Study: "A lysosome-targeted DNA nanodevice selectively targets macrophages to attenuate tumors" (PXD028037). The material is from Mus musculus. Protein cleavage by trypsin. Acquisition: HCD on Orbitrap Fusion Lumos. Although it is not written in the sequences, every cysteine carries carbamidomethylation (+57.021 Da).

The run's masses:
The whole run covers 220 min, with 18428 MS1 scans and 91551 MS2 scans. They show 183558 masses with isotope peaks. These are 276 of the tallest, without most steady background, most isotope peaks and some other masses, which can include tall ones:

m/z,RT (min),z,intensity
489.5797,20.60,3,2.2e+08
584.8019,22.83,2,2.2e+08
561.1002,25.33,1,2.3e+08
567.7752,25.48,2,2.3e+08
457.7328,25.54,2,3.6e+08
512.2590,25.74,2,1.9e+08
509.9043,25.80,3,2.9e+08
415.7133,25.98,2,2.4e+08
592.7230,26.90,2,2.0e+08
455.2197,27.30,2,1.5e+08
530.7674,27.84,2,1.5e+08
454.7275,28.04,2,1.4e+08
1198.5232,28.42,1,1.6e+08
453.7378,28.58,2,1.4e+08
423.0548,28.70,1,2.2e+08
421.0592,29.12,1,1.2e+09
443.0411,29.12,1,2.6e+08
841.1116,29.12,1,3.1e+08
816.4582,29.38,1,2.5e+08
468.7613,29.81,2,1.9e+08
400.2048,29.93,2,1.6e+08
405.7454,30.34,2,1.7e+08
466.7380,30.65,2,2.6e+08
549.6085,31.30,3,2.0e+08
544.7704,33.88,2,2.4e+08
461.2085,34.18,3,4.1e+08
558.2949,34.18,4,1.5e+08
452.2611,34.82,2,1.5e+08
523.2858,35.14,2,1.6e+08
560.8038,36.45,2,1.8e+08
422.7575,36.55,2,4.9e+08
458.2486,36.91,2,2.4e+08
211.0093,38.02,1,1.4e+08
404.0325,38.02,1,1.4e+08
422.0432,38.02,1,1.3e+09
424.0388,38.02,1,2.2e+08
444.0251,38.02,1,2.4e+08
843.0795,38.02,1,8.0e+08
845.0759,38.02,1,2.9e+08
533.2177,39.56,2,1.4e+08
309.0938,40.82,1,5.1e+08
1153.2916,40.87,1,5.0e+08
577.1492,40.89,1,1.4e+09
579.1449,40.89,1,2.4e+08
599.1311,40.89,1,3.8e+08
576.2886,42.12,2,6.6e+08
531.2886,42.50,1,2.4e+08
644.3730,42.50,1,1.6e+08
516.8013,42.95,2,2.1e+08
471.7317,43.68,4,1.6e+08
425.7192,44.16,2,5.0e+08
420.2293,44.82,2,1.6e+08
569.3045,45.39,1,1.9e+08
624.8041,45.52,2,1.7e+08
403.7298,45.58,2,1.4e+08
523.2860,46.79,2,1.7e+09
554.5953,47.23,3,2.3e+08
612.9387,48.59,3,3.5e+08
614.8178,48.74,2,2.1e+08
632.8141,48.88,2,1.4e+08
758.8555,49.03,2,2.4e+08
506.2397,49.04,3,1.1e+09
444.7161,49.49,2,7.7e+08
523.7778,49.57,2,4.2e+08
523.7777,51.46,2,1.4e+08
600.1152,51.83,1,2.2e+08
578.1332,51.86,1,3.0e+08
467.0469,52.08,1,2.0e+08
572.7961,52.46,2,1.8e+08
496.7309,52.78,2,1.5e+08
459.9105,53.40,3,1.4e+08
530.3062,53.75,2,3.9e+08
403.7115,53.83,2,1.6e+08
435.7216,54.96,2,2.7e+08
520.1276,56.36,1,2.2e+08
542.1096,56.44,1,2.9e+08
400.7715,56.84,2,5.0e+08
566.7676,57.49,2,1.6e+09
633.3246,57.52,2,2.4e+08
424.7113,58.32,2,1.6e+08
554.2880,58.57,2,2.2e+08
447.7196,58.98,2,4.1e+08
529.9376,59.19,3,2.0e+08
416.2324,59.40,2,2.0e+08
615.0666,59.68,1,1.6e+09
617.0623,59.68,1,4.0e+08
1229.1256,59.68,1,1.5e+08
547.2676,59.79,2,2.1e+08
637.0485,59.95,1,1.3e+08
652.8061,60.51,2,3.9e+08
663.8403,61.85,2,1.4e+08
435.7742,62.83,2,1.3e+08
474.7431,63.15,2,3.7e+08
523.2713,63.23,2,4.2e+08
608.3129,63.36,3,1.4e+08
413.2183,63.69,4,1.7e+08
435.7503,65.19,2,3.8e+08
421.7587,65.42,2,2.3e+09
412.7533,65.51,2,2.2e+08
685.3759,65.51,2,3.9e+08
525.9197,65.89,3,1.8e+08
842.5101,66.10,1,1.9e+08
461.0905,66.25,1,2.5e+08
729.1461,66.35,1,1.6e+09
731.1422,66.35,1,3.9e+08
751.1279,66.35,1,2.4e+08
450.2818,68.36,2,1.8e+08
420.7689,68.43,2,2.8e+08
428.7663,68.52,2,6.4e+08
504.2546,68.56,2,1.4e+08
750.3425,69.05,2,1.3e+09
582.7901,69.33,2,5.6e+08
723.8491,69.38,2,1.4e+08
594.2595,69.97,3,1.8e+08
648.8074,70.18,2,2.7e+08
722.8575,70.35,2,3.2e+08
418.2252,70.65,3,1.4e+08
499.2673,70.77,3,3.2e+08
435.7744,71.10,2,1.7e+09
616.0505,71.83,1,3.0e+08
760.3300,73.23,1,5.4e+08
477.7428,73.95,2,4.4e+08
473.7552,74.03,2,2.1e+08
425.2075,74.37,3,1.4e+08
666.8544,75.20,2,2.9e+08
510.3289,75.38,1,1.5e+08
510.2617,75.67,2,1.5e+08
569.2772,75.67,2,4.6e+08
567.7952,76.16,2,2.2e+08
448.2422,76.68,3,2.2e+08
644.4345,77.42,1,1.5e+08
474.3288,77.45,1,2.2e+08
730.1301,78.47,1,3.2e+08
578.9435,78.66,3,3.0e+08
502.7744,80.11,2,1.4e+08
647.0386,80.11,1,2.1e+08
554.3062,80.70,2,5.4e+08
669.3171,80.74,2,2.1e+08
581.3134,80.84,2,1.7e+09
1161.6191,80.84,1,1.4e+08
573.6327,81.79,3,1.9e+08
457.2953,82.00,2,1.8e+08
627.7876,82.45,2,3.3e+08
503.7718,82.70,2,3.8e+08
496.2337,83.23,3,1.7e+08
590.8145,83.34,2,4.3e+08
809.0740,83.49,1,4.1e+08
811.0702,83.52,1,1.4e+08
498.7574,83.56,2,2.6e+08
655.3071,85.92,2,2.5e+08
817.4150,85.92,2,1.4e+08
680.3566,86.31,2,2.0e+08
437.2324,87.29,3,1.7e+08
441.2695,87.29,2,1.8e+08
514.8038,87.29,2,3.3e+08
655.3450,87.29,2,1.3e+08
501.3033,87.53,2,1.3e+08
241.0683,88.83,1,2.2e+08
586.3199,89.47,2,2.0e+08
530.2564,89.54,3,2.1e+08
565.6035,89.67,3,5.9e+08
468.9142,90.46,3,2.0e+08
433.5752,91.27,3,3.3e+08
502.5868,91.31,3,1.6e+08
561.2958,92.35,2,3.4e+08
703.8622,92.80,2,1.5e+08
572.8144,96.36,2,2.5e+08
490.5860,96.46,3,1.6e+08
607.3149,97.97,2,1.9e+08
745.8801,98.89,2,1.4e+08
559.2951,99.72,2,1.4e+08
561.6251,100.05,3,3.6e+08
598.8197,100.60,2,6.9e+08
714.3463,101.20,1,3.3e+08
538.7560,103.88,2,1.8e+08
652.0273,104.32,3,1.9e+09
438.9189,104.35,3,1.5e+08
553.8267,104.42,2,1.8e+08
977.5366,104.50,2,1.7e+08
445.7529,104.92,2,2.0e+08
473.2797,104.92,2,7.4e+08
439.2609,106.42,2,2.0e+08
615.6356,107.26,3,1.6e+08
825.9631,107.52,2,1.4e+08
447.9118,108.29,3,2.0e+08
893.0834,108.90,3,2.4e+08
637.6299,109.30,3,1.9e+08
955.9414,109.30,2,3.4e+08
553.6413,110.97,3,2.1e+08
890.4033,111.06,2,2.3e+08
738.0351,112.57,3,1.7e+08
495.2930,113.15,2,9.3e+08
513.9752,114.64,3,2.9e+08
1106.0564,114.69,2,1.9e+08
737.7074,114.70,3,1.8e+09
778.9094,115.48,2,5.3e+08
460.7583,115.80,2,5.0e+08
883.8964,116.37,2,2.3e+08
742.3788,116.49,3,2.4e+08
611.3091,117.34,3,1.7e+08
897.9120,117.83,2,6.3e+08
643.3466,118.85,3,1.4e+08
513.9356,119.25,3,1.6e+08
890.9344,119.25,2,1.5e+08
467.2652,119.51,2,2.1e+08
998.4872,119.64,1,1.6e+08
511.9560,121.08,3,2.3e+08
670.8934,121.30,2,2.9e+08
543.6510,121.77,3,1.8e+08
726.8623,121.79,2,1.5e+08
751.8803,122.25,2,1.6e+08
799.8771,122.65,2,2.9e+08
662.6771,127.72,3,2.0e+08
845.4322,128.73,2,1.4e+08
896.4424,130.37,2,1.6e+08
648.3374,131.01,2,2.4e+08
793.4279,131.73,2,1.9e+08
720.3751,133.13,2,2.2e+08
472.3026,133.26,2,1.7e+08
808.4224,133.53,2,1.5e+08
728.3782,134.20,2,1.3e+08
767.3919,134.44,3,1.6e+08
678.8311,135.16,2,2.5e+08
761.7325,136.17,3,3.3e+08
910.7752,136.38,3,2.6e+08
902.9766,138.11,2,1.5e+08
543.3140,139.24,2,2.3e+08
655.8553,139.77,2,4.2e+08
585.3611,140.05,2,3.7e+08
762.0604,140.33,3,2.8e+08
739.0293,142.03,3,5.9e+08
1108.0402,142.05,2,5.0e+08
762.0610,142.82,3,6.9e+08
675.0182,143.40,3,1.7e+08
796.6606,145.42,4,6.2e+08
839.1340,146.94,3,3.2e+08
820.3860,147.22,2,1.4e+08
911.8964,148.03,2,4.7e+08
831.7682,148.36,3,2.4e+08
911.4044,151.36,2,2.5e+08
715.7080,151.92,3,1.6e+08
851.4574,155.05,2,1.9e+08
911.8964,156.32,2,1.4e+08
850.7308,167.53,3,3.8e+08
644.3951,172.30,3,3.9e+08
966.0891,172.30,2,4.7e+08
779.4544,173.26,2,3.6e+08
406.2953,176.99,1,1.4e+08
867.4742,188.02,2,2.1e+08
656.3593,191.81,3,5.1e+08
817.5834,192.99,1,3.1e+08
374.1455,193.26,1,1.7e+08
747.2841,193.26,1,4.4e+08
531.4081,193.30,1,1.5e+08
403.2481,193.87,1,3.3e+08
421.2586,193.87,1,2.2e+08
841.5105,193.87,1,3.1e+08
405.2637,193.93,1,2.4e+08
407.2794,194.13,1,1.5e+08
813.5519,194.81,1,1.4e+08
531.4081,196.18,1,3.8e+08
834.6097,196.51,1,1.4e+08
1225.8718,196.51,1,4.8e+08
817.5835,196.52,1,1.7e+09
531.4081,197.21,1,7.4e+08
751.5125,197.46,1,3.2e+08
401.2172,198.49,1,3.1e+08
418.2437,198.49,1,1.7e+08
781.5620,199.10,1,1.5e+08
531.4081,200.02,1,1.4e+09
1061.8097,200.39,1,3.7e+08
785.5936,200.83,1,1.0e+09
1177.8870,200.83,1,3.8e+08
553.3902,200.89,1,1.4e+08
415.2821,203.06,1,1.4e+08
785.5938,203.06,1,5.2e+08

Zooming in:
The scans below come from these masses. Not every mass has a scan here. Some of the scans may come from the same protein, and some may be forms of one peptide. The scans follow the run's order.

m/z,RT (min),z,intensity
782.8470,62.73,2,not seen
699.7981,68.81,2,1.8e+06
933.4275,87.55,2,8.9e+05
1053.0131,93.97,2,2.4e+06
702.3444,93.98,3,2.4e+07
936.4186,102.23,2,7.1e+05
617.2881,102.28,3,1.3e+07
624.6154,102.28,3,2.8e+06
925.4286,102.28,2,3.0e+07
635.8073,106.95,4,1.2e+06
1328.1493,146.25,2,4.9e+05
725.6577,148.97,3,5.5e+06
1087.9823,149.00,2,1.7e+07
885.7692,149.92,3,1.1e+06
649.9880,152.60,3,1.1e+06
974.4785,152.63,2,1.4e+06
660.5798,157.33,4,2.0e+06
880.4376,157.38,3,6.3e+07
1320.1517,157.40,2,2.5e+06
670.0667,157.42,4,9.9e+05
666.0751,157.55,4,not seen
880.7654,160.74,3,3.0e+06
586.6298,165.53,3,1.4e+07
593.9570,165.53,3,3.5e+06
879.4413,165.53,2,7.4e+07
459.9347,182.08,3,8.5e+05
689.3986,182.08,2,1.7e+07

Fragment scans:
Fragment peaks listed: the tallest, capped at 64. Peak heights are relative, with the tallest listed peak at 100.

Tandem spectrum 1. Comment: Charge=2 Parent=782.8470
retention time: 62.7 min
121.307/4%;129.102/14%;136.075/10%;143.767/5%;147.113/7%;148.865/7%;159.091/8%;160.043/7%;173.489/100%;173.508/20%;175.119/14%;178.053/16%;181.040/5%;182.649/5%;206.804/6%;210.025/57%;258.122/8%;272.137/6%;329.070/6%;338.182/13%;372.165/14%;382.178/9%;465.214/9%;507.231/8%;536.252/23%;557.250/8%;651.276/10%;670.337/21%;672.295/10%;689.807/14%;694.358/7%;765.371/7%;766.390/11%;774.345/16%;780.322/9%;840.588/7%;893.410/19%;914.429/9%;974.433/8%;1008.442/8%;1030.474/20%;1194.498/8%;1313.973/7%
Peptide: WANYHLEN[Deamidated]AGCTK, probability 99%
From: Plastin-2 (Lcp1, Q61233)
Interpreted peaks:
536.252: y5
1030.474: y9
893.410: y8
774.345: p-NH3++
372.165: b3
129.102: y1-H2O
689.807: y12++
672.295: b5
651.276: y6
136.075: Y immonium
780.322: y7
465.214: y4
914.429: b7
258.122: b2
507.231: y9-NH3++
159.091: W immonium
147.113: y1

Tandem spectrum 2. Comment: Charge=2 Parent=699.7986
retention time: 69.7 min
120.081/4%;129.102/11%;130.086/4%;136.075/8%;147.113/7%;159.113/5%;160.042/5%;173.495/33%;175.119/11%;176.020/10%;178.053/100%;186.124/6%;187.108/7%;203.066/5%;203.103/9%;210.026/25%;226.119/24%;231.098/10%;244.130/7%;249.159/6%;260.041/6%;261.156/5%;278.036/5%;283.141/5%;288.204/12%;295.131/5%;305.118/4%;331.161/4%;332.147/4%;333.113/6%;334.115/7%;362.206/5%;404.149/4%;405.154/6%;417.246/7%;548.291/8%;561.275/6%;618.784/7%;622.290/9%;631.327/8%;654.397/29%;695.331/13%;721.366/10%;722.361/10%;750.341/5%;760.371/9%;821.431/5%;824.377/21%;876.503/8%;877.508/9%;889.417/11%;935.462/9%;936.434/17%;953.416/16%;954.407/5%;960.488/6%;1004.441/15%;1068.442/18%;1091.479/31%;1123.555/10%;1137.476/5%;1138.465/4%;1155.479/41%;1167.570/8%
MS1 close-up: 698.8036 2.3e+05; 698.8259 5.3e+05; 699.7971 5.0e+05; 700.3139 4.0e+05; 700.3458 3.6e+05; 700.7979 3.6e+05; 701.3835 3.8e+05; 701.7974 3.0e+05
Peptide: GSVSDEEM[Oxidation]MELR, probability 90%; alternatively GSVSDEEMM[Oxidation]ELR, probability 10%
From: Plastin-2 (Lcp1, Q61233)
Interpreted peaks, assuming the first:
1155.479: y9
1091.479: y9-CH4SO
226.119: b3-H2O
824.377: y6
1068.442: y8
953.416: y7
1004.441: y8-CH4SO
695.331: y5
288.204: y2
175.119: y1
889.417: y7-CH4SO
760.371: y6-CH4SO
631.327: y5-CH4SO
548.291: y4
417.246: y3
244.130: b3
1137.476: y9-H2O
331.161: b4
1138.465: y9-NH3
Another precursor seems to contribute: TETMNVVMETNK, charge 2, m/z 698.83; its peaks: y1 147.113, b2 231.098, y2 261.156, b3 332.147, y3 362.206, y5 622.290, y6 721.366

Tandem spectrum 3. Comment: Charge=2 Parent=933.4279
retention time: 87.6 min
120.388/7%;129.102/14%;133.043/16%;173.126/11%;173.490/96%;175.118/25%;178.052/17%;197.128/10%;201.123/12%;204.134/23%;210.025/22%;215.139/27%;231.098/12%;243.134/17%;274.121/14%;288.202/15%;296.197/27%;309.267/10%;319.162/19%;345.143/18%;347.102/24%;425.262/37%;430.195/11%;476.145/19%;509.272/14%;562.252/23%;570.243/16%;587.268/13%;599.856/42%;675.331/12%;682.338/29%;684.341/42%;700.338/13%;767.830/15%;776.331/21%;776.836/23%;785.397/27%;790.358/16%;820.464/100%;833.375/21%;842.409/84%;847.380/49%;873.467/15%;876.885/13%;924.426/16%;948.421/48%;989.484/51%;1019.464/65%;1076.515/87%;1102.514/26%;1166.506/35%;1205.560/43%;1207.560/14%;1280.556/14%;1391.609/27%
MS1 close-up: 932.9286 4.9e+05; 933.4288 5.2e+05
Peptide: EITENLM[Oxidation]ATGDLDQDGK, probability 99%
From: Plastin-2 (Lcp1, Q61233)
Interpreted peaks:
1019.464: b9
847.380: b7
948.421: y9
1166.506: y11
682.338: b6-H2O
215.139: a2
204.134: y2
562.252: y5
319.162: y3
345.143: int(TEN)
243.134: b2
924.426: p-H2O++
790.358: y7
570.243: b5-NH3
129.102: y1-H2O
587.268: b5
700.338: b6
675.331: y6
430.195: y4-NH3

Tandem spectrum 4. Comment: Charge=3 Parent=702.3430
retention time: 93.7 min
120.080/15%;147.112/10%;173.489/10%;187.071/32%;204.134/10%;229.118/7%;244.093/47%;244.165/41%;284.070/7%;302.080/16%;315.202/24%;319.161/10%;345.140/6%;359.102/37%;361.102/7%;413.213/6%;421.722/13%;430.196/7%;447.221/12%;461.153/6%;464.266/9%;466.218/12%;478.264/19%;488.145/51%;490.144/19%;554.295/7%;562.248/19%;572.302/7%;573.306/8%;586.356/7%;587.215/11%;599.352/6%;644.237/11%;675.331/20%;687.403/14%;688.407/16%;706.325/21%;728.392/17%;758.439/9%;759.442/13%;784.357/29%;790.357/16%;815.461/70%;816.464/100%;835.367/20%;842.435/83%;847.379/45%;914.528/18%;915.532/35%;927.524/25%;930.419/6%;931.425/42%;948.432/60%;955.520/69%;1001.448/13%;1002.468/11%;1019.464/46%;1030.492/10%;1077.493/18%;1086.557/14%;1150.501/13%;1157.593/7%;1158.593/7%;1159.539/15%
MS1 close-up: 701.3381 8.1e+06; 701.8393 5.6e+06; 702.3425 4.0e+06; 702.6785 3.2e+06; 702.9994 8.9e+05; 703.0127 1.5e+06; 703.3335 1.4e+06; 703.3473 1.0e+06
Relative to scan 3, this peptide measures about 239.17 Da heavier. Recurring here: scan 3's y2, y3, y5, y6, y7 and y9. Moved by the same mass: scan 3's b7 to 1086.557 (b9 here).
Peptide: VREITENLMATGDLDQDGK, probability 99%
From: Plastin-2 (Lcp1, Q61233)
Interpreted peaks:
842.435: b7
955.520: b8
948.432: y9
1019.464: y10
847.379: y8
927.524: a8
675.331: y6
478.264: b8++
562.248: y5
728.392: b6
790.357: y7
120.080: b2-NH3++
1086.557: b9
1001.448: y10-H2O
421.722: b7++
1150.501: y11
447.221: y4
204.134: y2
319.161: y3
147.112: y1
430.196: y4-NH3
1158.593: b10 13C
1157.593: b10
345.140: int(TEN)
599.352: b5
930.419: y9-H2O
413.213: b7-NH3++

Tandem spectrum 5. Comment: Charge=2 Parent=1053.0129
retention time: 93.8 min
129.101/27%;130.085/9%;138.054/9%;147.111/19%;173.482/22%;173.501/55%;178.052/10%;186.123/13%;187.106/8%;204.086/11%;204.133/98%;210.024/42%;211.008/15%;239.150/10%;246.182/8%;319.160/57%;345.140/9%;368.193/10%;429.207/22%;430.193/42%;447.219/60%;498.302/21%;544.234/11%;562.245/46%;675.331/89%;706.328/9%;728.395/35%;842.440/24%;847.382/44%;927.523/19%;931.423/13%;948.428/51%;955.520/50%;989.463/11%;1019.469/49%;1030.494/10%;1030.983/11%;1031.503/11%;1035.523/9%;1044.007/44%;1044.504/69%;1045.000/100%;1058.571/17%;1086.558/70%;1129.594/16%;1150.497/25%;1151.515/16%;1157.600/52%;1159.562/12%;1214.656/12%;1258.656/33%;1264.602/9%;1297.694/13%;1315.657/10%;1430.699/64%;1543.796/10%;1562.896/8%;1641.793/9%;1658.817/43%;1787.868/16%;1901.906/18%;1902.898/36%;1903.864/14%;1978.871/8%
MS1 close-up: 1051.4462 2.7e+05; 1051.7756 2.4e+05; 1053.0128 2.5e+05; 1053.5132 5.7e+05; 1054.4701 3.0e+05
Same neutral mass as scan 4, in a different charge state and at about the same time. The peaks in common include scan 4's y3, y4, y5, y6, y8, y9, y10 and y11.
Peptide: VREITENLMATGDLDQDGK, probability 99%
From: Plastin-2 (Lcp1, Q61233)
Interpreted peaks:
1045.000: p-NH3++ 13C
204.133: y2
675.331: y6
1086.558: b9
1044.504: p-NH3++
1430.699: b13
447.219: y4
319.160: y3
1157.600: b10
948.428: y9
955.520: b8
1019.469: y10
562.245: y5
1044.007: p-H2O++
847.382: y8
1658.817: b15
430.193: y4-NH3
1902.898: b17 13C
728.395: b6
1258.656: b11
129.101: y1-H2O
1150.497: y11
842.440: b7
429.207: y4-H2O
498.302: b4
147.111: y1
927.523: a8
1901.906: b17
1058.571: a9
186.123: y2-H2O
544.234: y5-H2O
1543.796: b14
239.150: b2-NH3
368.193: b3-NH3
1315.657: b12
130.085: y1-NH3
1641.793: b15-NH3
345.140: int(TEN)
187.106: y2-NH3

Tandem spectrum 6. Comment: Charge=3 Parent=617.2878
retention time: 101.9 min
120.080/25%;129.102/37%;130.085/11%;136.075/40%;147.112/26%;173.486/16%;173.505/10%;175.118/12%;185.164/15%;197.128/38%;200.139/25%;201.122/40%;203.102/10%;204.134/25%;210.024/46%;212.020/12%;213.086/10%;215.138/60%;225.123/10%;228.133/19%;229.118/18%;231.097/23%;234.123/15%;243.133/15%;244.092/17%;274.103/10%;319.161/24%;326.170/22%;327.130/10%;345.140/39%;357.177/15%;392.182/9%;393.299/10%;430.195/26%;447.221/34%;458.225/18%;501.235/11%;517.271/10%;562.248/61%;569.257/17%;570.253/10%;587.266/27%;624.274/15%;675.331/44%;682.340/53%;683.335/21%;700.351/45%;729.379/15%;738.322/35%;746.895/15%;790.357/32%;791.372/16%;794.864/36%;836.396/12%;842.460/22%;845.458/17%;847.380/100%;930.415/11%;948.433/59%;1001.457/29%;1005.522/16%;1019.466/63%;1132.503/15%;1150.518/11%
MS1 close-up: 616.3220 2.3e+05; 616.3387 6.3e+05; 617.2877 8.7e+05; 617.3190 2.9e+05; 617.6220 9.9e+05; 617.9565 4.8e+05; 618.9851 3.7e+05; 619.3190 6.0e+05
Relative to scan 3, the neutral mass is about 16.00 Da lighter. Recurring here: scan 3's b5, b6, y2, y3, y5, y6, y7 and y9. Shifted by that mass: scan 3's y11 to 1150.518.
Peptide: EITENLMATGDLDQDGK, probability 99%
From: Plastin-2 (Lcp1, Q61233)
Interpreted peaks:
847.380: y8
1019.466: y10
562.248: y5
215.138: a2
948.433: y9
682.340: b6-H2O
700.351: b6
675.331: y6
201.122: int(DL-CO)
345.140: int(TEN)
129.102: y1-H2O
447.221: y4
790.357: y7
1001.457: y10-H2O
587.266: b5
147.112: y1
430.195: y4-NH3
204.134: y2
200.139: int(NL-CO)
319.161: y3
231.097: int(TE)
326.170: b3-H2O
683.335: b6-NH3
228.133: int(NL)
229.118: int(DL)
458.225: int(ITEN)
244.092: int(EN)
569.257: b5-H2O
357.177: int(ENL)
1132.503: y11-H2O
243.133: b2
501.235: y10-H2O++
930.415: y9-H2O
130.085: y1-NH3
1150.518: y11
213.086: int(TE-H2O)
225.123: b2-H2O
327.130: int(TEN-H2O)
274.103: int(TGD)
203.102: int(TE-CO)

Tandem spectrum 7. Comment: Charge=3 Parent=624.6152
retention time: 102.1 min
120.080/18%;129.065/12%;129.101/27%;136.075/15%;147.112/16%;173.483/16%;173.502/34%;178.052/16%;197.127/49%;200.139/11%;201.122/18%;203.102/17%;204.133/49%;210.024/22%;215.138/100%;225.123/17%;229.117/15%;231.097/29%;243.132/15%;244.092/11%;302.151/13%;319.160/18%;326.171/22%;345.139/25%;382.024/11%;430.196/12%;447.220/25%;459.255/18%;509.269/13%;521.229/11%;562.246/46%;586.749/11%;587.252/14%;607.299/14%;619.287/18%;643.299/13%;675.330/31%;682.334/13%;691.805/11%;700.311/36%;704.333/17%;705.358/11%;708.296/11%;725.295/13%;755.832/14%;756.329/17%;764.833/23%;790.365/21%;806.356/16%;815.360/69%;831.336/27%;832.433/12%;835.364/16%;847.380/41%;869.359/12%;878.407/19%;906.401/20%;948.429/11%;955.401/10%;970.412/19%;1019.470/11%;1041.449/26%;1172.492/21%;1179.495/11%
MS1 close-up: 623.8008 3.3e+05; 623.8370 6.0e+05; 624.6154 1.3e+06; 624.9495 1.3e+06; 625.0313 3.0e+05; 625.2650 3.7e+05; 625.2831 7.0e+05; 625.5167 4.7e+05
Against scan 6, this peptide measures about 21.98 Da heavier. Shared peaks include scan 6's b2, y1, y2, y3, y4, y5 and y6. Moved by the same mass: scan 6's y8 to 869.359, y9 to 970.412, y10 to 1041.449, y11 to 1172.492.
Peptide: EITENLMATGDLDQDGK and a sodium ion in place of a proton (+21.982 Da), position not fixed by the fragments, probability 90%
From: Plastin-2 (Lcp1, Q61233)
Interpreted peaks:
215.138: a2
815.360: y15++
204.133: y2
562.246: y5
700.311: y13++
675.330: y6
231.097: int(TE)
129.101: y1-H2O
1041.449: y10
447.220: y4
345.139: int(TEN)
764.833: y14++
326.171: b3-H2O
1172.492: y11
970.412: y9
201.122: int(LD-CO)
319.160: y3
225.123: b2-H2O
756.329: y14-NH3++
203.102: int(TE-CO)
147.112: y1
806.356: y15-H2O++
229.117: int(LD)
243.132: b2
587.252: y11++ 13C
755.832: y14-H2O++
643.299: y12++
682.334: b6-H2O
430.196: y4-NH3
869.359: y8
586.749: y11++
521.229: y10++
1179.495: b11-H2O
691.805: y13-NH3++
244.092: int(EN)

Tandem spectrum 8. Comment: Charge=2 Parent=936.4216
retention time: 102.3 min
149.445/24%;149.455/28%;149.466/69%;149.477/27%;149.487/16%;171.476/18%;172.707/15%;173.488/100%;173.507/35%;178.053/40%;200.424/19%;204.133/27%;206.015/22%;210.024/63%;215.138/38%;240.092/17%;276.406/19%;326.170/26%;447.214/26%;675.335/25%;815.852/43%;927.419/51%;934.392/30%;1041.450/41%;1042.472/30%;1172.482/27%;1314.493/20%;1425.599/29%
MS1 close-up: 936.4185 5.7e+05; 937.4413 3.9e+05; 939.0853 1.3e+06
Peptide: EITENLMATGDLDQDGK, carrying a sodium ion in place of a proton (+21.982 Da) at an undetermined site, probability 40%
From: Plastin-2 (Lcp1, Q61233), if the peptide is right
Interpreted peaks:
927.419: p-H2O++
1041.450: y10
215.138: a2
1042.472: b10-H2O
1425.599: b13
1172.482: y11
204.133: y2
447.214: y4
326.170: b3-H2O
675.335: y6

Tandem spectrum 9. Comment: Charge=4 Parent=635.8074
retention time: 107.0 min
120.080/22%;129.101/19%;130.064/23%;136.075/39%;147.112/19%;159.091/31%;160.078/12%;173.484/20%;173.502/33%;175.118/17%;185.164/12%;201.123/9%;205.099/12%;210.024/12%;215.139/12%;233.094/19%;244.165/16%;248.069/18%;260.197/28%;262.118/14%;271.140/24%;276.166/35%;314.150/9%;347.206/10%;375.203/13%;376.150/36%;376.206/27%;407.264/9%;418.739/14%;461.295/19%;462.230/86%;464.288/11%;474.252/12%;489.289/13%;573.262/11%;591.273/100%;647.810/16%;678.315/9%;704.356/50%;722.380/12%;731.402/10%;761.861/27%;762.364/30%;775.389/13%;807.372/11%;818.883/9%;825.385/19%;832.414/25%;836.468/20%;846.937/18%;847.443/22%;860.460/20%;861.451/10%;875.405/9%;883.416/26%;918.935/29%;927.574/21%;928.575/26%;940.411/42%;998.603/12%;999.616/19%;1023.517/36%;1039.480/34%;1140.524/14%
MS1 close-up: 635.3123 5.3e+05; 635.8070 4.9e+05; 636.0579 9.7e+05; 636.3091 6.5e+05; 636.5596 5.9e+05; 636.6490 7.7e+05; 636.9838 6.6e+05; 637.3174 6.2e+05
Peptide: YPALHKPEN[Deamidated]QDIDWGALEGETR, probability 75%; alternatively YPALHKPENQ[Deamidated]DIDWGALEGETR, probability 5%
From: Plastin-2 (Lcp1, Q61233), if the peptide is right
Interpreted peaks, assuming the first:
591.273: y5
462.230: y4
704.356: y6
136.075: Y immonium
276.166: y2
1039.480: y18-H2O++
159.091: W immonium
762.364: b13++ 13C
918.935: b16++
761.861: b13++
883.416: b15++
832.414: y8
175.118: y1
647.810: b11++
775.389: y7
573.262: y5-H2O
314.150: b3-H2O

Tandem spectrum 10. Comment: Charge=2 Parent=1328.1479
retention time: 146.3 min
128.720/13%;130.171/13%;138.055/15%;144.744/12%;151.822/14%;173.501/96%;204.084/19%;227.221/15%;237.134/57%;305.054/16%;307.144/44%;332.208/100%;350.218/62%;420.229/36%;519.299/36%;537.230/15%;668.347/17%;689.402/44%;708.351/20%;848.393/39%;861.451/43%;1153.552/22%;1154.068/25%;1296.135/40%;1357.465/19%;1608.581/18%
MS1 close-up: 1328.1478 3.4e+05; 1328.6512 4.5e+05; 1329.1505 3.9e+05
Peptide: HVIPM[Oxidation]NPNTDDLFNAVGDGIVLCK, probability 90%
From: Plastin-2 (Lcp1, Q61233)
Interpreted peaks:
332.208: b3-H2O
350.218: b3
237.134: b2
689.402: y6
307.144: y2
861.451: y8
848.393: b15++
519.299: y4
420.229: y3
1153.552: y21++
708.351: b6

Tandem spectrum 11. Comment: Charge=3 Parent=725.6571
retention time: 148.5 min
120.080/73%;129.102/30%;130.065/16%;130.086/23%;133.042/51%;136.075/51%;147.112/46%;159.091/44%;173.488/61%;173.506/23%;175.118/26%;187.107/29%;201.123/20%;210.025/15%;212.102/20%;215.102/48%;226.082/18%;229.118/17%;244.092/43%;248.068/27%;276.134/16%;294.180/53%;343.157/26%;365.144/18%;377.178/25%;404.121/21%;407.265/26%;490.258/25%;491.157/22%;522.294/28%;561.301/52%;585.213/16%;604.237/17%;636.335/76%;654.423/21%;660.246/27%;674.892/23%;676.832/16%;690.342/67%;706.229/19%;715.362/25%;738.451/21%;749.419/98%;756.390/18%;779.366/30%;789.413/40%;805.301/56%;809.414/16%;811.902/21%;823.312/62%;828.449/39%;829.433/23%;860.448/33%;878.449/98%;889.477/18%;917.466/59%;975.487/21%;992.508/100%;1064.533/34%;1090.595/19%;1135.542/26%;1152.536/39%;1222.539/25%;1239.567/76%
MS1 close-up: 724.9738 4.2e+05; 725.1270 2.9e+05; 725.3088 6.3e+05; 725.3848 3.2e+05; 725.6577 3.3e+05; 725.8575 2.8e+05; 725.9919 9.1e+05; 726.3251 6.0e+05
Peptide: VDTDGN[Deamidated]GYISCNELNDLFK, probability 90%
From: Plastin-2 (Lcp1, Q61233)
Interpreted peaks:
992.508: y8
878.449: y7
749.419: y6
1239.567: y10
636.335: y5
120.080: F immonium
823.312: b8
805.301: b8-H2O
294.180: y2
136.075: Y immonium
133.042: C(cam) immonium
215.102: b2
147.112: y1
244.092: int(NE)
1152.536: y9
860.448: y7-H2O
129.102: y1-H2O
187.107: a2
522.294: y4
248.068: int(SC)
660.246: b7
407.265: y3
1222.539: y10-NH3
130.086: y1-NH3
491.157: int(SCNE)
404.121: int(CNE)
975.487: y8-NH3
201.123: int(IS)
226.082: int(NE-H2O)
229.118: int(DL)
676.832: y11++
585.213: b6-H2O

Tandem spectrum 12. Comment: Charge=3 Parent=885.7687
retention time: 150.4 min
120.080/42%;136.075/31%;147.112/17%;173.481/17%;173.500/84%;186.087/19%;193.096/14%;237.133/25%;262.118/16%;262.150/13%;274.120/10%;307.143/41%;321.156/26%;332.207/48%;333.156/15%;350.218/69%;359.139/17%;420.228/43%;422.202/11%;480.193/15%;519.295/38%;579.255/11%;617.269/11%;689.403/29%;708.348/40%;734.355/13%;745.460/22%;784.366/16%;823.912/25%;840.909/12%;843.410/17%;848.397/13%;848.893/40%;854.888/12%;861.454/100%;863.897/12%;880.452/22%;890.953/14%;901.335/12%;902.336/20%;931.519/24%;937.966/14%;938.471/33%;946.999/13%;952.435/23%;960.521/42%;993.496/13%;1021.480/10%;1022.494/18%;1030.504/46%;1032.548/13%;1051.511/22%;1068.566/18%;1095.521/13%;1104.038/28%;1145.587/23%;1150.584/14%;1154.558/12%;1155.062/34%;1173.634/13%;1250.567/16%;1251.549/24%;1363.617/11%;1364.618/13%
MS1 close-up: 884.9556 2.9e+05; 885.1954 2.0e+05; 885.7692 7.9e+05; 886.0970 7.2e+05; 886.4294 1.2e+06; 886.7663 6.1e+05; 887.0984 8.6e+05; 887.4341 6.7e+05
Same neutral mass as scan 10, in a different charge state, but 4 min later. The peaks in common include that scan's b3, b6, b15++, y2, y3, y4, y6 and y8.
Peptide: HVIPM[Oxidation]NPNTDDLFNAVGDGIVLCK, probability 99%
From: Plastin-2 (Lcp1, Q61233)
Interpreted peaks:
861.454: y8
350.218: b3
332.207: b3-H2O
420.228: y3
960.521: y9
120.080: F immonium
307.143: y2
708.348: b6
519.295: y4
689.403: y6
237.133: b2
1145.587: y11
186.087: int(NA)
1022.494: y19-H2O++
147.112: y1
359.139: int(PM[Oxidation]N)
1250.567: b11
262.118: int(FN)
333.156: int(FNA)
1364.618: b12 13C
848.397: b15++
617.269: b11-NH3++
1363.617: b12
274.120: int(LC)

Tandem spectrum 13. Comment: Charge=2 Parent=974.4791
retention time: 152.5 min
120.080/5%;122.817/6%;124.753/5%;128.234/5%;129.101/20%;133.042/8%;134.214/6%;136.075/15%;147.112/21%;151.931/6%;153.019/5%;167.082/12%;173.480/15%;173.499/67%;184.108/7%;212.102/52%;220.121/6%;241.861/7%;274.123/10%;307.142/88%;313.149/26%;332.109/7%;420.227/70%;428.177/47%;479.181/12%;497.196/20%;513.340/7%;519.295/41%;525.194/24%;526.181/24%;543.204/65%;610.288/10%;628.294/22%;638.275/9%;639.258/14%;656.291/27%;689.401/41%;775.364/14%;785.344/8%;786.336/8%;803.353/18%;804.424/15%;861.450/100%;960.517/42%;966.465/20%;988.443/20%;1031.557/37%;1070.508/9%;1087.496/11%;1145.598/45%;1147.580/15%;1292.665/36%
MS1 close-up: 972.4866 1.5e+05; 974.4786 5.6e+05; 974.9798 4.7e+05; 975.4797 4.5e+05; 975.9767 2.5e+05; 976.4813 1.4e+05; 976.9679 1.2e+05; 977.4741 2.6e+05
Compared with scan 10, this peptide measures about 707.34 Da lighter. Shared peaks include that scan's y2, y3, y4, y6 and y8.
Peptide: PNTDDLFNAVGDGIVLCK, probability 99%
From: Plastin-2 (Lcp1, Q61233)
Interpreted peaks:
861.450: y8
307.142: y2
420.227: y3
543.204: b5
212.102: b2
428.177: b4
1145.598: y11
960.517: y9
519.295: y4
689.401: y6
1031.557: y10
1292.665: y12
656.291: b6
313.149: b3
526.181: b5-NH3
525.194: b5-H2O
628.294: a6
147.112: y1
988.443: b9
129.101: y1-H2O
803.353: b7
804.424: y7
775.364: a7
639.258: b6-NH3
1087.496: b10
274.123: int(LC)
638.275: b6-H2O
786.336: b7-NH3
785.344: b7-H2O
133.042: C(cam) immonium
332.109: int(TDD)
184.108: a2
120.080: F immonium

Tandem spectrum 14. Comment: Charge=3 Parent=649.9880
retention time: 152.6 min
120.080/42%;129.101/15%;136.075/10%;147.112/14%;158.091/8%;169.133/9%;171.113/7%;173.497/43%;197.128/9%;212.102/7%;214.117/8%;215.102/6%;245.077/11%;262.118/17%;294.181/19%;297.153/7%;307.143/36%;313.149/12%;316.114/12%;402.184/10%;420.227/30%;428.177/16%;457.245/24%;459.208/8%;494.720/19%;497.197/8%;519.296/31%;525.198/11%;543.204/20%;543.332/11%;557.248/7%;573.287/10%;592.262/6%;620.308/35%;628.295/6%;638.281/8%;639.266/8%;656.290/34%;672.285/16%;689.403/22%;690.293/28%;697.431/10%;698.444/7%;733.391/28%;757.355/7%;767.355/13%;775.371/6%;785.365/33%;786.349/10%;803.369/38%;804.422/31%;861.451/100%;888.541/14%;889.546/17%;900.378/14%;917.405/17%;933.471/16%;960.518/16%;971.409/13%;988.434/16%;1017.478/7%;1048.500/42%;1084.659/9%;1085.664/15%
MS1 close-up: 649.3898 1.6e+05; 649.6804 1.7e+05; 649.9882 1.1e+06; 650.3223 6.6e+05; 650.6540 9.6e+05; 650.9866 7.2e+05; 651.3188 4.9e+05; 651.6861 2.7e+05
Same neutral mass as scan 13, at another charge and at about the same time. The peaks in common include scan 13's y1, y2, y3, y4, y6, y7, y8 and y9.
Peptide: PNTDDLFNAVGDGIVLCK, probability 99%
From: Plastin-2 (Lcp1, Q61233)
Interpreted peaks:
861.451: y8
120.080: F immonium
803.369: b7
307.143: y2
656.290: b6
804.422: y7
519.296: y4
420.227: y3
689.403: y6
543.204: b5
262.118: int(FN)
917.405: b8
428.177: b4
988.434: b9
960.518: y9
129.101: y1-H2O
147.112: y1
900.378: b8-NH3
971.409: b9-NH3
313.149: b3
525.198: b5-H2O
638.281: b6-H2O
639.266: b6-NH3
171.113: int(AV)
212.102: b2
628.295: a6

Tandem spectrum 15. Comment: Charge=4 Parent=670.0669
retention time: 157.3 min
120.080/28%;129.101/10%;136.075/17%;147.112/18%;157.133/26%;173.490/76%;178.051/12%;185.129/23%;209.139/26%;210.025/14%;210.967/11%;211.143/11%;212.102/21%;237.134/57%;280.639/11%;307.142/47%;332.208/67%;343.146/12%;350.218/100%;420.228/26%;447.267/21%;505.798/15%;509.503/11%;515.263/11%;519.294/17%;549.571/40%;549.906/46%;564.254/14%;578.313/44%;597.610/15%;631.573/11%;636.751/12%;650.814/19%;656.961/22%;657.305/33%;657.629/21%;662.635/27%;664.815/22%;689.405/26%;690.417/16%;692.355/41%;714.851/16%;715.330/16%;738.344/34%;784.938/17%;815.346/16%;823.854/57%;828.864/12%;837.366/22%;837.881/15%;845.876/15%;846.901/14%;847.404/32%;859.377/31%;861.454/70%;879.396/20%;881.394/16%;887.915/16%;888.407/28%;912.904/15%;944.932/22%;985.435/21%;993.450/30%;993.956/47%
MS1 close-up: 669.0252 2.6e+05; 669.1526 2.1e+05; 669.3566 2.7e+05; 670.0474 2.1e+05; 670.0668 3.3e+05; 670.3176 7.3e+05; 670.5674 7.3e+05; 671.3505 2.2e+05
Against scan 12, the neutral mass is about 21.95 Da heavier. Shared peaks include scan 12's b2, b3, y1, y2, y3, y4, y6 and y8. Moved by the same mass, divided by the ion's charge: that scan's b15++ to 859.377.
Peptide: HVIPMNPNTDDLFNAVGDGIVLCK plus a calcium ion in place of two protons (+37.947 Da), site not determined, probability 90%
From: Plastin-2 (Lcp1, Q61233)
Interpreted peaks:
350.218: b3
861.454: y8
332.208: b3-H2O
237.134: b2
823.854: b14++
993.956: y18++ 13C
307.142: y2
578.313: b5
692.355: b6
859.377: b15++
993.450: y18++
120.080: F immonium
209.139: a2
689.405: y6
420.228: y3
837.366: y15++
944.932: y17++
212.102: int(NP)
447.267: b4
879.396: y16-NH3++
147.112: y1
519.294: y4
887.915: y16++
815.346: b14-NH3++
828.864: y15-NH3++
636.751: b11++
211.143: int(IP)
129.101: y1-H2O

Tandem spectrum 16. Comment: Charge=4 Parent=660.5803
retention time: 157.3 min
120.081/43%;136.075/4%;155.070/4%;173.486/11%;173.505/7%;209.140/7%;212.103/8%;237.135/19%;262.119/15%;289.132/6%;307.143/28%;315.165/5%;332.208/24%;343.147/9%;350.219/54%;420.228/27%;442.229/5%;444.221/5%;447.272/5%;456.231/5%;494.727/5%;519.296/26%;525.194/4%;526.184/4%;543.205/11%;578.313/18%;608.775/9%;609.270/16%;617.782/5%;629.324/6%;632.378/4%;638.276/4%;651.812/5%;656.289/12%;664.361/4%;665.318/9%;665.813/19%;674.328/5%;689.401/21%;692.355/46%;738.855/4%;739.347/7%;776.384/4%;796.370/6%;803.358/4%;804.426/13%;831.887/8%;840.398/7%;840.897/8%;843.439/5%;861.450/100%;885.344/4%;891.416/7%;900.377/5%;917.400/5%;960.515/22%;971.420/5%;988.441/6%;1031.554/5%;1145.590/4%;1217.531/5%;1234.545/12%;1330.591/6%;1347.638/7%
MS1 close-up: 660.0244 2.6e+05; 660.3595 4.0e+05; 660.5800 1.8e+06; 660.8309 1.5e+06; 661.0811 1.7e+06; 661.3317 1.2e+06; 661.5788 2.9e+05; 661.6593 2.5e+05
Against scan 10, this peptide measures about 15.99 Da lighter. The peaks in common include scan 10's b2, b3, y2, y3, y4, y6 and y8. Moved by the same mass, divided by the ion's charge: scan 10's b6 to 692.355, b15++ to 840.398.
Peptide: HVIPMNPNTDDLFNAVGDGIVLCK, probability 99%
From: Plastin-2 (Lcp1, Q61233)
Interpreted peaks:
861.450: y8
350.219: b3
692.355: b6
120.081: F immonium
307.143: y2
420.228: y3
519.296: y4
332.208: b3-H2O
960.515: y9
689.401: y6
237.135: b2
665.813: b12-NH3++
578.313: b5
609.270: b11-NH3++
262.119: int(FN)
804.426: y7
1234.545: b11
656.289: int(PNTDDL)
543.205: int(PNTDD)
608.775: b11-H2O++
665.318: b12-H2O++
831.887: b15-NH3++
212.103: int(NP)
840.897: b15++ 13C
840.398: b15++
209.140: a2
739.347: b13-NH3++
1347.638: b12
289.132: y2-H2O
796.370: b14-NH3++
1031.554: y10
1217.531: b11-NH3
617.782: b11++
843.439: y8-H2O
456.231: int(IPMN)
447.272: b4
674.328: b12++
738.855: b13-H2O++
1145.590: y11
664.361: a6
632.378: y5

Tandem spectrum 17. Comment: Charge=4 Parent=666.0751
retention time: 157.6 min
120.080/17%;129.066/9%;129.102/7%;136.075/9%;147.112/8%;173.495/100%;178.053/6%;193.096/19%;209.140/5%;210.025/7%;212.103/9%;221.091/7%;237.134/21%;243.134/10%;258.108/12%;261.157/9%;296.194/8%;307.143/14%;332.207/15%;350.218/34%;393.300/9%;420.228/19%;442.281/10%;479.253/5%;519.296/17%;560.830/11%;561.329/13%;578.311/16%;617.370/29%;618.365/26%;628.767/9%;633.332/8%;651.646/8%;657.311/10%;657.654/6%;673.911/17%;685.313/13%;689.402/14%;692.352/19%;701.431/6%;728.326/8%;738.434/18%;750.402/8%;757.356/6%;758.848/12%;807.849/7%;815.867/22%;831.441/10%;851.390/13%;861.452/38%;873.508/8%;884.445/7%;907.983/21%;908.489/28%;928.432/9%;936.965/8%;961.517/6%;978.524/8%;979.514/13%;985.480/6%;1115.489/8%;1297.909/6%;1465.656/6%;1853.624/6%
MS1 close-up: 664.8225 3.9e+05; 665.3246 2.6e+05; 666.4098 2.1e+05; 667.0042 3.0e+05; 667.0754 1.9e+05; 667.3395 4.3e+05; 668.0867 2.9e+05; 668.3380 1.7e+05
Compared with scan 16, this peptide measures about 21.98 Da heavier. Shared peaks include that scan's b3, b5, b6, y2, y3, y4, y6 and y8. Moved by the same mass, divided by the ion's charge: that scan's b11++ to 628.767, b12++ to 685.313, b15++ to 851.390.
Peptide: HVIPMNPNTDDLFNAVGDGIVLCK, carrying a sodium ion in place of a proton (+21.982 Da) at an undetermined site, probability 90%
From: Plastin-2 (Lcp1, Q61233)
Interpreted peaks:
861.452: y8
350.218: b3
815.867: b14++
237.134: b2
692.352: b6
420.228: y3
519.296: y4
120.080: F immonium
578.311: b5
332.207: b3-H2O
689.402: y6
307.143: y2
851.390: b15++
685.313: b12++
758.848: b13++
928.432: y17-NH3++
628.767: b11++
147.112: y1
129.102: y1-H2O
209.140: a2

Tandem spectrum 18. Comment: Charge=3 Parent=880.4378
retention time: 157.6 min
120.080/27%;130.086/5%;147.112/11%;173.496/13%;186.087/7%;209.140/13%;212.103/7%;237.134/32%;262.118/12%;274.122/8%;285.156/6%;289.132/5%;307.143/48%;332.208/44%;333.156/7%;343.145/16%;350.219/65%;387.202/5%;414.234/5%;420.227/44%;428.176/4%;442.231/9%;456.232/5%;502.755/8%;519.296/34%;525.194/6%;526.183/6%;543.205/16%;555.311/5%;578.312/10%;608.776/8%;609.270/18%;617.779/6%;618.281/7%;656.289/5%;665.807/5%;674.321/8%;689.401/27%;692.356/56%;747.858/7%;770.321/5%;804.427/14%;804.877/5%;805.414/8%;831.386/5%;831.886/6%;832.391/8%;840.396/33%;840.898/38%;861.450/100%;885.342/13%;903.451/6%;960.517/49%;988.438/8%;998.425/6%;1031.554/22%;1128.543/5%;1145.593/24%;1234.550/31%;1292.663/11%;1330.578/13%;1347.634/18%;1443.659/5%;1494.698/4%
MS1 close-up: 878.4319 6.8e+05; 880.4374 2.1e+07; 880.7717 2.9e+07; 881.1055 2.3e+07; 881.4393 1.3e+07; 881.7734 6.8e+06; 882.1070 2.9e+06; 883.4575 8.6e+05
Same neutral mass as scan 16, in a different charge state and at about the same time. The peaks in common include that scan's y3, y4, y6, y7, y8, y9, y10 and y11.
Peptide: HVIPMNPNTDDLFNAVGDGIVLCK, probability 99%
From: Plastin-2 (Lcp1, Q61233)
Interpreted peaks:
861.450: y8
350.219: b3
692.356: b6
960.517: y9
307.143: y2
420.227: y3
332.208: b3-H2O
840.898: b15++ 13C
519.296: y4
840.396: b15++
237.134: b2
1234.550: b11
689.401: y6
120.080: F immonium
1145.593: y11
1031.554: y10
609.270: b11-NH3++
1347.634: b12
543.205: int(PNTDD)
343.145: int(PMN)
804.427: y7
209.140: a2
262.118: int(FN)
1292.663: y12
147.112: y1
578.312: b5
608.776: b11-H2O++
502.755: b9++
832.391: b15-NH3++ 13C
274.122: int(LC)
674.321: b12++
333.156: int(FNA)
618.281: b11++ 13C
186.087: int(NA)
212.103: int(NP)
747.858: b13++
617.779: b11++
831.886: b15-NH3++
903.451: b8
285.156: int(NAV)
289.132: y2-H2O
665.807: b12-NH3++
831.386: b15-H2O++
656.289: int(PNTDDL)
130.086: y1-NH3
804.877: b14++
1494.698: b13
428.176: int(PNTD)

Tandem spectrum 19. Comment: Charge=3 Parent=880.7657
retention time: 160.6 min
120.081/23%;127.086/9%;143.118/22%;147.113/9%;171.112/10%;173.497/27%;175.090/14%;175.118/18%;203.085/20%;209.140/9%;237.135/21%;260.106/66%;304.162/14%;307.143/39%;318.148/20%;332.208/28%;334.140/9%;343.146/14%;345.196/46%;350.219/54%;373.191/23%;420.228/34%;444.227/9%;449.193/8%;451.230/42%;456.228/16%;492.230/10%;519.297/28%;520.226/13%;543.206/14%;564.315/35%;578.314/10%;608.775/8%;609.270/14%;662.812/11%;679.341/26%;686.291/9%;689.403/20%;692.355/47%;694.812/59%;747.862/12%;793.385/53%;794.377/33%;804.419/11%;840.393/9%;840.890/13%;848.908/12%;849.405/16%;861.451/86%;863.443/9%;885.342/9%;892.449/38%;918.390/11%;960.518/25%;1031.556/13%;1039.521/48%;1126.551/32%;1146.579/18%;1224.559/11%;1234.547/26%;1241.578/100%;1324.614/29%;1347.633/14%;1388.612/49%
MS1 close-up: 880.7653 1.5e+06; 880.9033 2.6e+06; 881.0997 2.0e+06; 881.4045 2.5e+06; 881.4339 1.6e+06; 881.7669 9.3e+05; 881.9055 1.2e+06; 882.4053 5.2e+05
Relative to scan 16, this peptide measures about 0.98 Da heavier. Recurring here: scan 16's b12, y2, y3, y4, y6, y8, y9 and y10. Moved by the same mass, divided by the ion's charge: scan 16's b15++ to 840.890, y11 to 1146.579.
Peptide: HVIPMNPNTDDLFN[Deamidated]AVGDGIVLCK, probability 99%
From: Plastin-2 (Lcp1, Q61233)
Interpreted peaks:
861.451: y8
350.219: b3
692.355: b6
307.143: y2
420.228: y3
519.297: y4
332.208: b3-H2O
1234.547: b11
960.518: y9
373.191: int(VLC)
120.081: F immonium
237.135: b2
689.403: y6
1146.579: y11
456.228: int(IPMN)
343.146: int(PMN)
543.206: int(PNTDD)
609.270: b11-NH3++
1347.633: b12
840.890: b15++
1031.556: y10
747.862: b13++
578.314: b5
147.113: y1
209.140: a2
334.140: int(FN[Deamidated]A)
608.775: b11-H2O++

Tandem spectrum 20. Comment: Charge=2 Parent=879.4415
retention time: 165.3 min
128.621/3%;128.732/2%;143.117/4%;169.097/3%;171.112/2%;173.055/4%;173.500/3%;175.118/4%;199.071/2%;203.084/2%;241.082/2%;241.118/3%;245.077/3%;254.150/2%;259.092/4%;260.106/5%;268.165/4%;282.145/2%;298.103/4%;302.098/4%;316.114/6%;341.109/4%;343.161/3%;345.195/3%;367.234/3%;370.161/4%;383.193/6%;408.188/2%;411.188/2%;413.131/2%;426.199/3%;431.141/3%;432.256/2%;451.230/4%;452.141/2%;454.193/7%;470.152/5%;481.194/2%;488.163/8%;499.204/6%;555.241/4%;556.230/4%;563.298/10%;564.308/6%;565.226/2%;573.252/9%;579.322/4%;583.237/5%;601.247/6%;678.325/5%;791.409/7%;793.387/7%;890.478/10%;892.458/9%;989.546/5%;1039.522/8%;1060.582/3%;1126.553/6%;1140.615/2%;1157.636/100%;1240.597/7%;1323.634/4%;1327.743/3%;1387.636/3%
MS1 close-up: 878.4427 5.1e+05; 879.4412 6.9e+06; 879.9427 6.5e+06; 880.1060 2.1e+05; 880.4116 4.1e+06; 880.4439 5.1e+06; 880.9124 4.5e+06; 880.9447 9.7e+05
Peptide: GDEEGIPAVVIDMSGLR, probability 99%
From: Plastin-2 (Lcp1, Q61233)
Interpreted peaks:
1157.636: y11
890.478: y8
563.298: y5
573.252: a6
488.163: b5
791.409: y7
601.247: b6
316.114: int(EEG)
583.237: b6-H2O
678.325: y6
989.546: y9
470.152: b5-H2O
259.092: int(EE)
302.098: b3
143.117: int(GI-CO)
268.165: int(GIP)
173.055: b2
175.118: y1
298.103: int(EEG-H2O)
579.322: y11++
431.141: b4
169.097: int(PA)
1060.582: y10
245.077: int(DE)
1327.743: y13
367.234: int(PAVV)
171.112: int(GI)
413.131: b4-H2O
241.082: int(EE-H2O)
1140.615: y11-NH3
432.256: y4

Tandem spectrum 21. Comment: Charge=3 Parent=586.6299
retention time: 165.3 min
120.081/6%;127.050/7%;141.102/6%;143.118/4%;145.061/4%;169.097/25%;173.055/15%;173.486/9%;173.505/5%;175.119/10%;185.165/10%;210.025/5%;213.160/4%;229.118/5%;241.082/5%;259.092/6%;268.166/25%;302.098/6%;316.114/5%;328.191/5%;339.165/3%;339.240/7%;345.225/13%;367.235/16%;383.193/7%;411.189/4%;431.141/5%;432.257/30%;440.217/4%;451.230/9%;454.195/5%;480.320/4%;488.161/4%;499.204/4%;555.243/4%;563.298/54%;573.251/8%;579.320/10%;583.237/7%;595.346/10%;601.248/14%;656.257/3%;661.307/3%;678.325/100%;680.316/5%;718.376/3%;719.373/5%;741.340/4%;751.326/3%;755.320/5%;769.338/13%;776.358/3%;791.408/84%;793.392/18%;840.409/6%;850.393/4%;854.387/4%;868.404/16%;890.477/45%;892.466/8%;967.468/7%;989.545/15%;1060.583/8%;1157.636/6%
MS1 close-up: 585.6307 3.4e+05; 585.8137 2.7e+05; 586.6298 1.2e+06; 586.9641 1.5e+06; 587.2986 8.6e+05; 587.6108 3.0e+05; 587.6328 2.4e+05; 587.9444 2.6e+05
The same neutral mass as scan 20, in a different charge state and at about the same time. The peaks in common include that scan's y5, y6, y7, y8, y9, y10, y11 and y11++.
Peptide: GDEEGIPAVVIDMSGLR, probability 99%
From: Plastin-2 (Lcp1, Q61233)
Interpreted peaks:
678.325: y6
791.408: y7
563.298: y5
890.477: y8
432.257: y4
268.166: int(GIP)
169.097: int(PA)
367.235: int(PAVV)
868.404: b9
989.545: y9
173.055: b2
601.248: b6
345.225: y3
769.338: b8
595.346: int(PAVVID)
185.165: int(VI-CO)
175.119: y1
579.320: y11++
573.251: a6
1060.583: y10
583.237: b6-H2O
967.468: b10
302.098: b3
141.102: int(PA-CO)
259.092: int(EE)
1157.636: y11
840.409: a9
316.114: int(EEG)
241.082: int(EE-H2O)
229.118: int(ID)
431.141: b4
850.393: b9-H2O
145.061: a2
213.160: int(VI)
480.320: int(PAVVI)
488.161: b5
741.340: a8
751.326: b8-H2O

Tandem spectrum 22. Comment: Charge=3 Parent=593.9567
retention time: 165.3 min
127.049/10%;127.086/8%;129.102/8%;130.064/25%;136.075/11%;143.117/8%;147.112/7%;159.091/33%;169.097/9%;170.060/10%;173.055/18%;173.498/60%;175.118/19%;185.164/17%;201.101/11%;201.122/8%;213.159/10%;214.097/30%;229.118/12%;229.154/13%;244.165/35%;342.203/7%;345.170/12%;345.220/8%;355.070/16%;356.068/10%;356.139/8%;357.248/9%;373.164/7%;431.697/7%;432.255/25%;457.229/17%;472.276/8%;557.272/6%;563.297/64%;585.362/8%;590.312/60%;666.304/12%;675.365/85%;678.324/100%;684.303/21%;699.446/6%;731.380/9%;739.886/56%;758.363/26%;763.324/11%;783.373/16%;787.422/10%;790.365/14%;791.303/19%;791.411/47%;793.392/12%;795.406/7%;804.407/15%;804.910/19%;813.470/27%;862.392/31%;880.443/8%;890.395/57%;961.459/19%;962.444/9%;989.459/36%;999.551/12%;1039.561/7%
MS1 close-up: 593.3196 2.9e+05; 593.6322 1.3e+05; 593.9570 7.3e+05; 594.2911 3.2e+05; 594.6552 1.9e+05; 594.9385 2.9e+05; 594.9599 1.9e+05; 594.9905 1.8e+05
Peptide: unknown

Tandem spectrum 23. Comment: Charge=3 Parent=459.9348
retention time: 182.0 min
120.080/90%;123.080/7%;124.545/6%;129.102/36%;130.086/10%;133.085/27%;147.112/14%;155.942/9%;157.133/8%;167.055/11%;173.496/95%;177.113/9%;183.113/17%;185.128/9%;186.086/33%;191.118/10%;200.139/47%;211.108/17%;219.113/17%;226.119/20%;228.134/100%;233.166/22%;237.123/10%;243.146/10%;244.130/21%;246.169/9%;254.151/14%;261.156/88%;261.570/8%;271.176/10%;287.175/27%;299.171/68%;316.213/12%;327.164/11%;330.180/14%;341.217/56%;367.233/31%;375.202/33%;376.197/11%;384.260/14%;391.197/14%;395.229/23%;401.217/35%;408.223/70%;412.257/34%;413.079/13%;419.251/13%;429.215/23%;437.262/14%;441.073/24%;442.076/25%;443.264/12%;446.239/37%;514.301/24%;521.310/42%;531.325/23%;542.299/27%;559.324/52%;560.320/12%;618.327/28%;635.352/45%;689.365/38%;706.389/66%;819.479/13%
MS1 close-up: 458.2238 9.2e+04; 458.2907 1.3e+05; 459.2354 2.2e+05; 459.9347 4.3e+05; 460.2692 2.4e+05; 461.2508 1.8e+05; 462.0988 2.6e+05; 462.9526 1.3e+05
Peptide: LNLAFIANLFNK, probability 99%
From: Plastin-2 (Lcp1, Q61233)
Interpreted peaks:
228.134: b2
120.080: F immonium
261.156: y2
408.223: y3
299.171: int(NLA)
706.389: y6
341.217: b3
559.324: b5
200.139: a2
635.352: y5
521.310: y4
689.365: y6-NH3
446.239: int(NLAF)
129.102: y1-H2O
412.257: b4
186.086: int(AN)
375.202: int(NLF)
618.327: y5-NH3
542.299: b5-NH3
395.229: b4-NH3
244.130: y2-NH3
219.113: int(AF)
211.108: b2-NH3
384.260: a4
147.112: y1
391.197: y3-NH3
819.479: y7
243.146: y2-H2O
130.086: y1-NH3
191.118: int(AF-CO)
185.128: int(LA)
157.133: int(LA-CO)

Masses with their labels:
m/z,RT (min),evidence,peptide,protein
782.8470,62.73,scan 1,WANYHLEN[Deamidated]AGCTK,Lcp1
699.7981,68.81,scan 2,GSVSDEEM[Oxidation]MELR (site uncertain),Lcp1
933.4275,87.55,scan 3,EITENLM[Oxidation]ATGDLDQDGK,Lcp1
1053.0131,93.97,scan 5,VREITENLMATGDLDQDGK,Lcp1
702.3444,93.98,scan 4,VREITENLMATGDLDQDGK,Lcp1
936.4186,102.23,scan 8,"EITENLMATGDLDQDGK and a sodium ion in place of a proton (+21.982 Da), position not fixed by the fragments (only a guess)","Lcp1, if the peptide is right"
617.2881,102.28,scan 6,EITENLMATGDLDQDGK,Lcp1
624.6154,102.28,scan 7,"EITENLMATGDLDQDGK and a sodium ion in place of a proton (+21.982 Da), position not fixed by the fragments",Lcp1
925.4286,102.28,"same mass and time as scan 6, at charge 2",EITENLMATGDLDQDGK,Lcp1
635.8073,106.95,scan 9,YPALHKPEN[Deamidated]QDIDWGALEGETR (uncertain),"Lcp1, if the peptide is right"
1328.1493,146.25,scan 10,HVIPM[Oxidation]NPNTDDLFNAVGDGIVLCK,Lcp1
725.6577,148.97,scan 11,VDTDGN[Deamidated]GYISCNELNDLFK,Lcp1
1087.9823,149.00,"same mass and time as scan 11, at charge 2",VDTDGN[Deamidated]GYISCNELNDLFK,Lcp1
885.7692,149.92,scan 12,HVIPM[Oxidation]NPNTDDLFNAVGDGIVLCK,Lcp1
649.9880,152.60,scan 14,PNTDDLFNAVGDGIVLCK,Lcp1
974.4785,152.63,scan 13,PNTDDLFNAVGDGIVLCK,Lcp1
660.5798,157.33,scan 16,HVIPMNPNTDDLFNAVGDGIVLCK,Lcp1
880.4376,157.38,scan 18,HVIPMNPNTDDLFNAVGDGIVLCK,Lcp1
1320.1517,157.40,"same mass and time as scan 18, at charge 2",HVIPMNPNTDDLFNAVGDGIVLCK,Lcp1
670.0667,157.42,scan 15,HVIPMNPNTDDLFNAVGDGIVLCK with a calcium ion in place of two protons (+37.947 Da); the site is not settled,Lcp1
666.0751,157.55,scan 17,HVIPMNPNTDDLFNAVGDGIVLCK with a sodium ion in place of a proton (+21.982 Da) (unlocalised),Lcp1
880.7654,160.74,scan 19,HVIPMNPNTDDLFN[Deamidated]AVGDGIVLCK,Lcp1
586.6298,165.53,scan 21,GDEEGIPAVVIDMSGLR,Lcp1
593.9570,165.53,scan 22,no label,-
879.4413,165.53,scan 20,GDEEGIPAVVIDMSGLR,Lcp1
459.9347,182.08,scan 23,LNLAFIANLFNK,Lcp1
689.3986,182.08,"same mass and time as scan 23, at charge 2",LNLAFIANLFNK,Lcp1

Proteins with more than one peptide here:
- Scans 1, 2, 3, 4, 5, 6, 7, 10, 11, 12, 13, 14, 15, 16, 17, 18, 19, 20, 21 and 23: 9 peptides of Plastin-2 (Lcp1, Q61233). These scans cover residues 4-15, 21-39, 50-68, 142-165, 273-285, 310-326 and 362-373 of its 627 residues. Scans 8 and 9 may belong here too.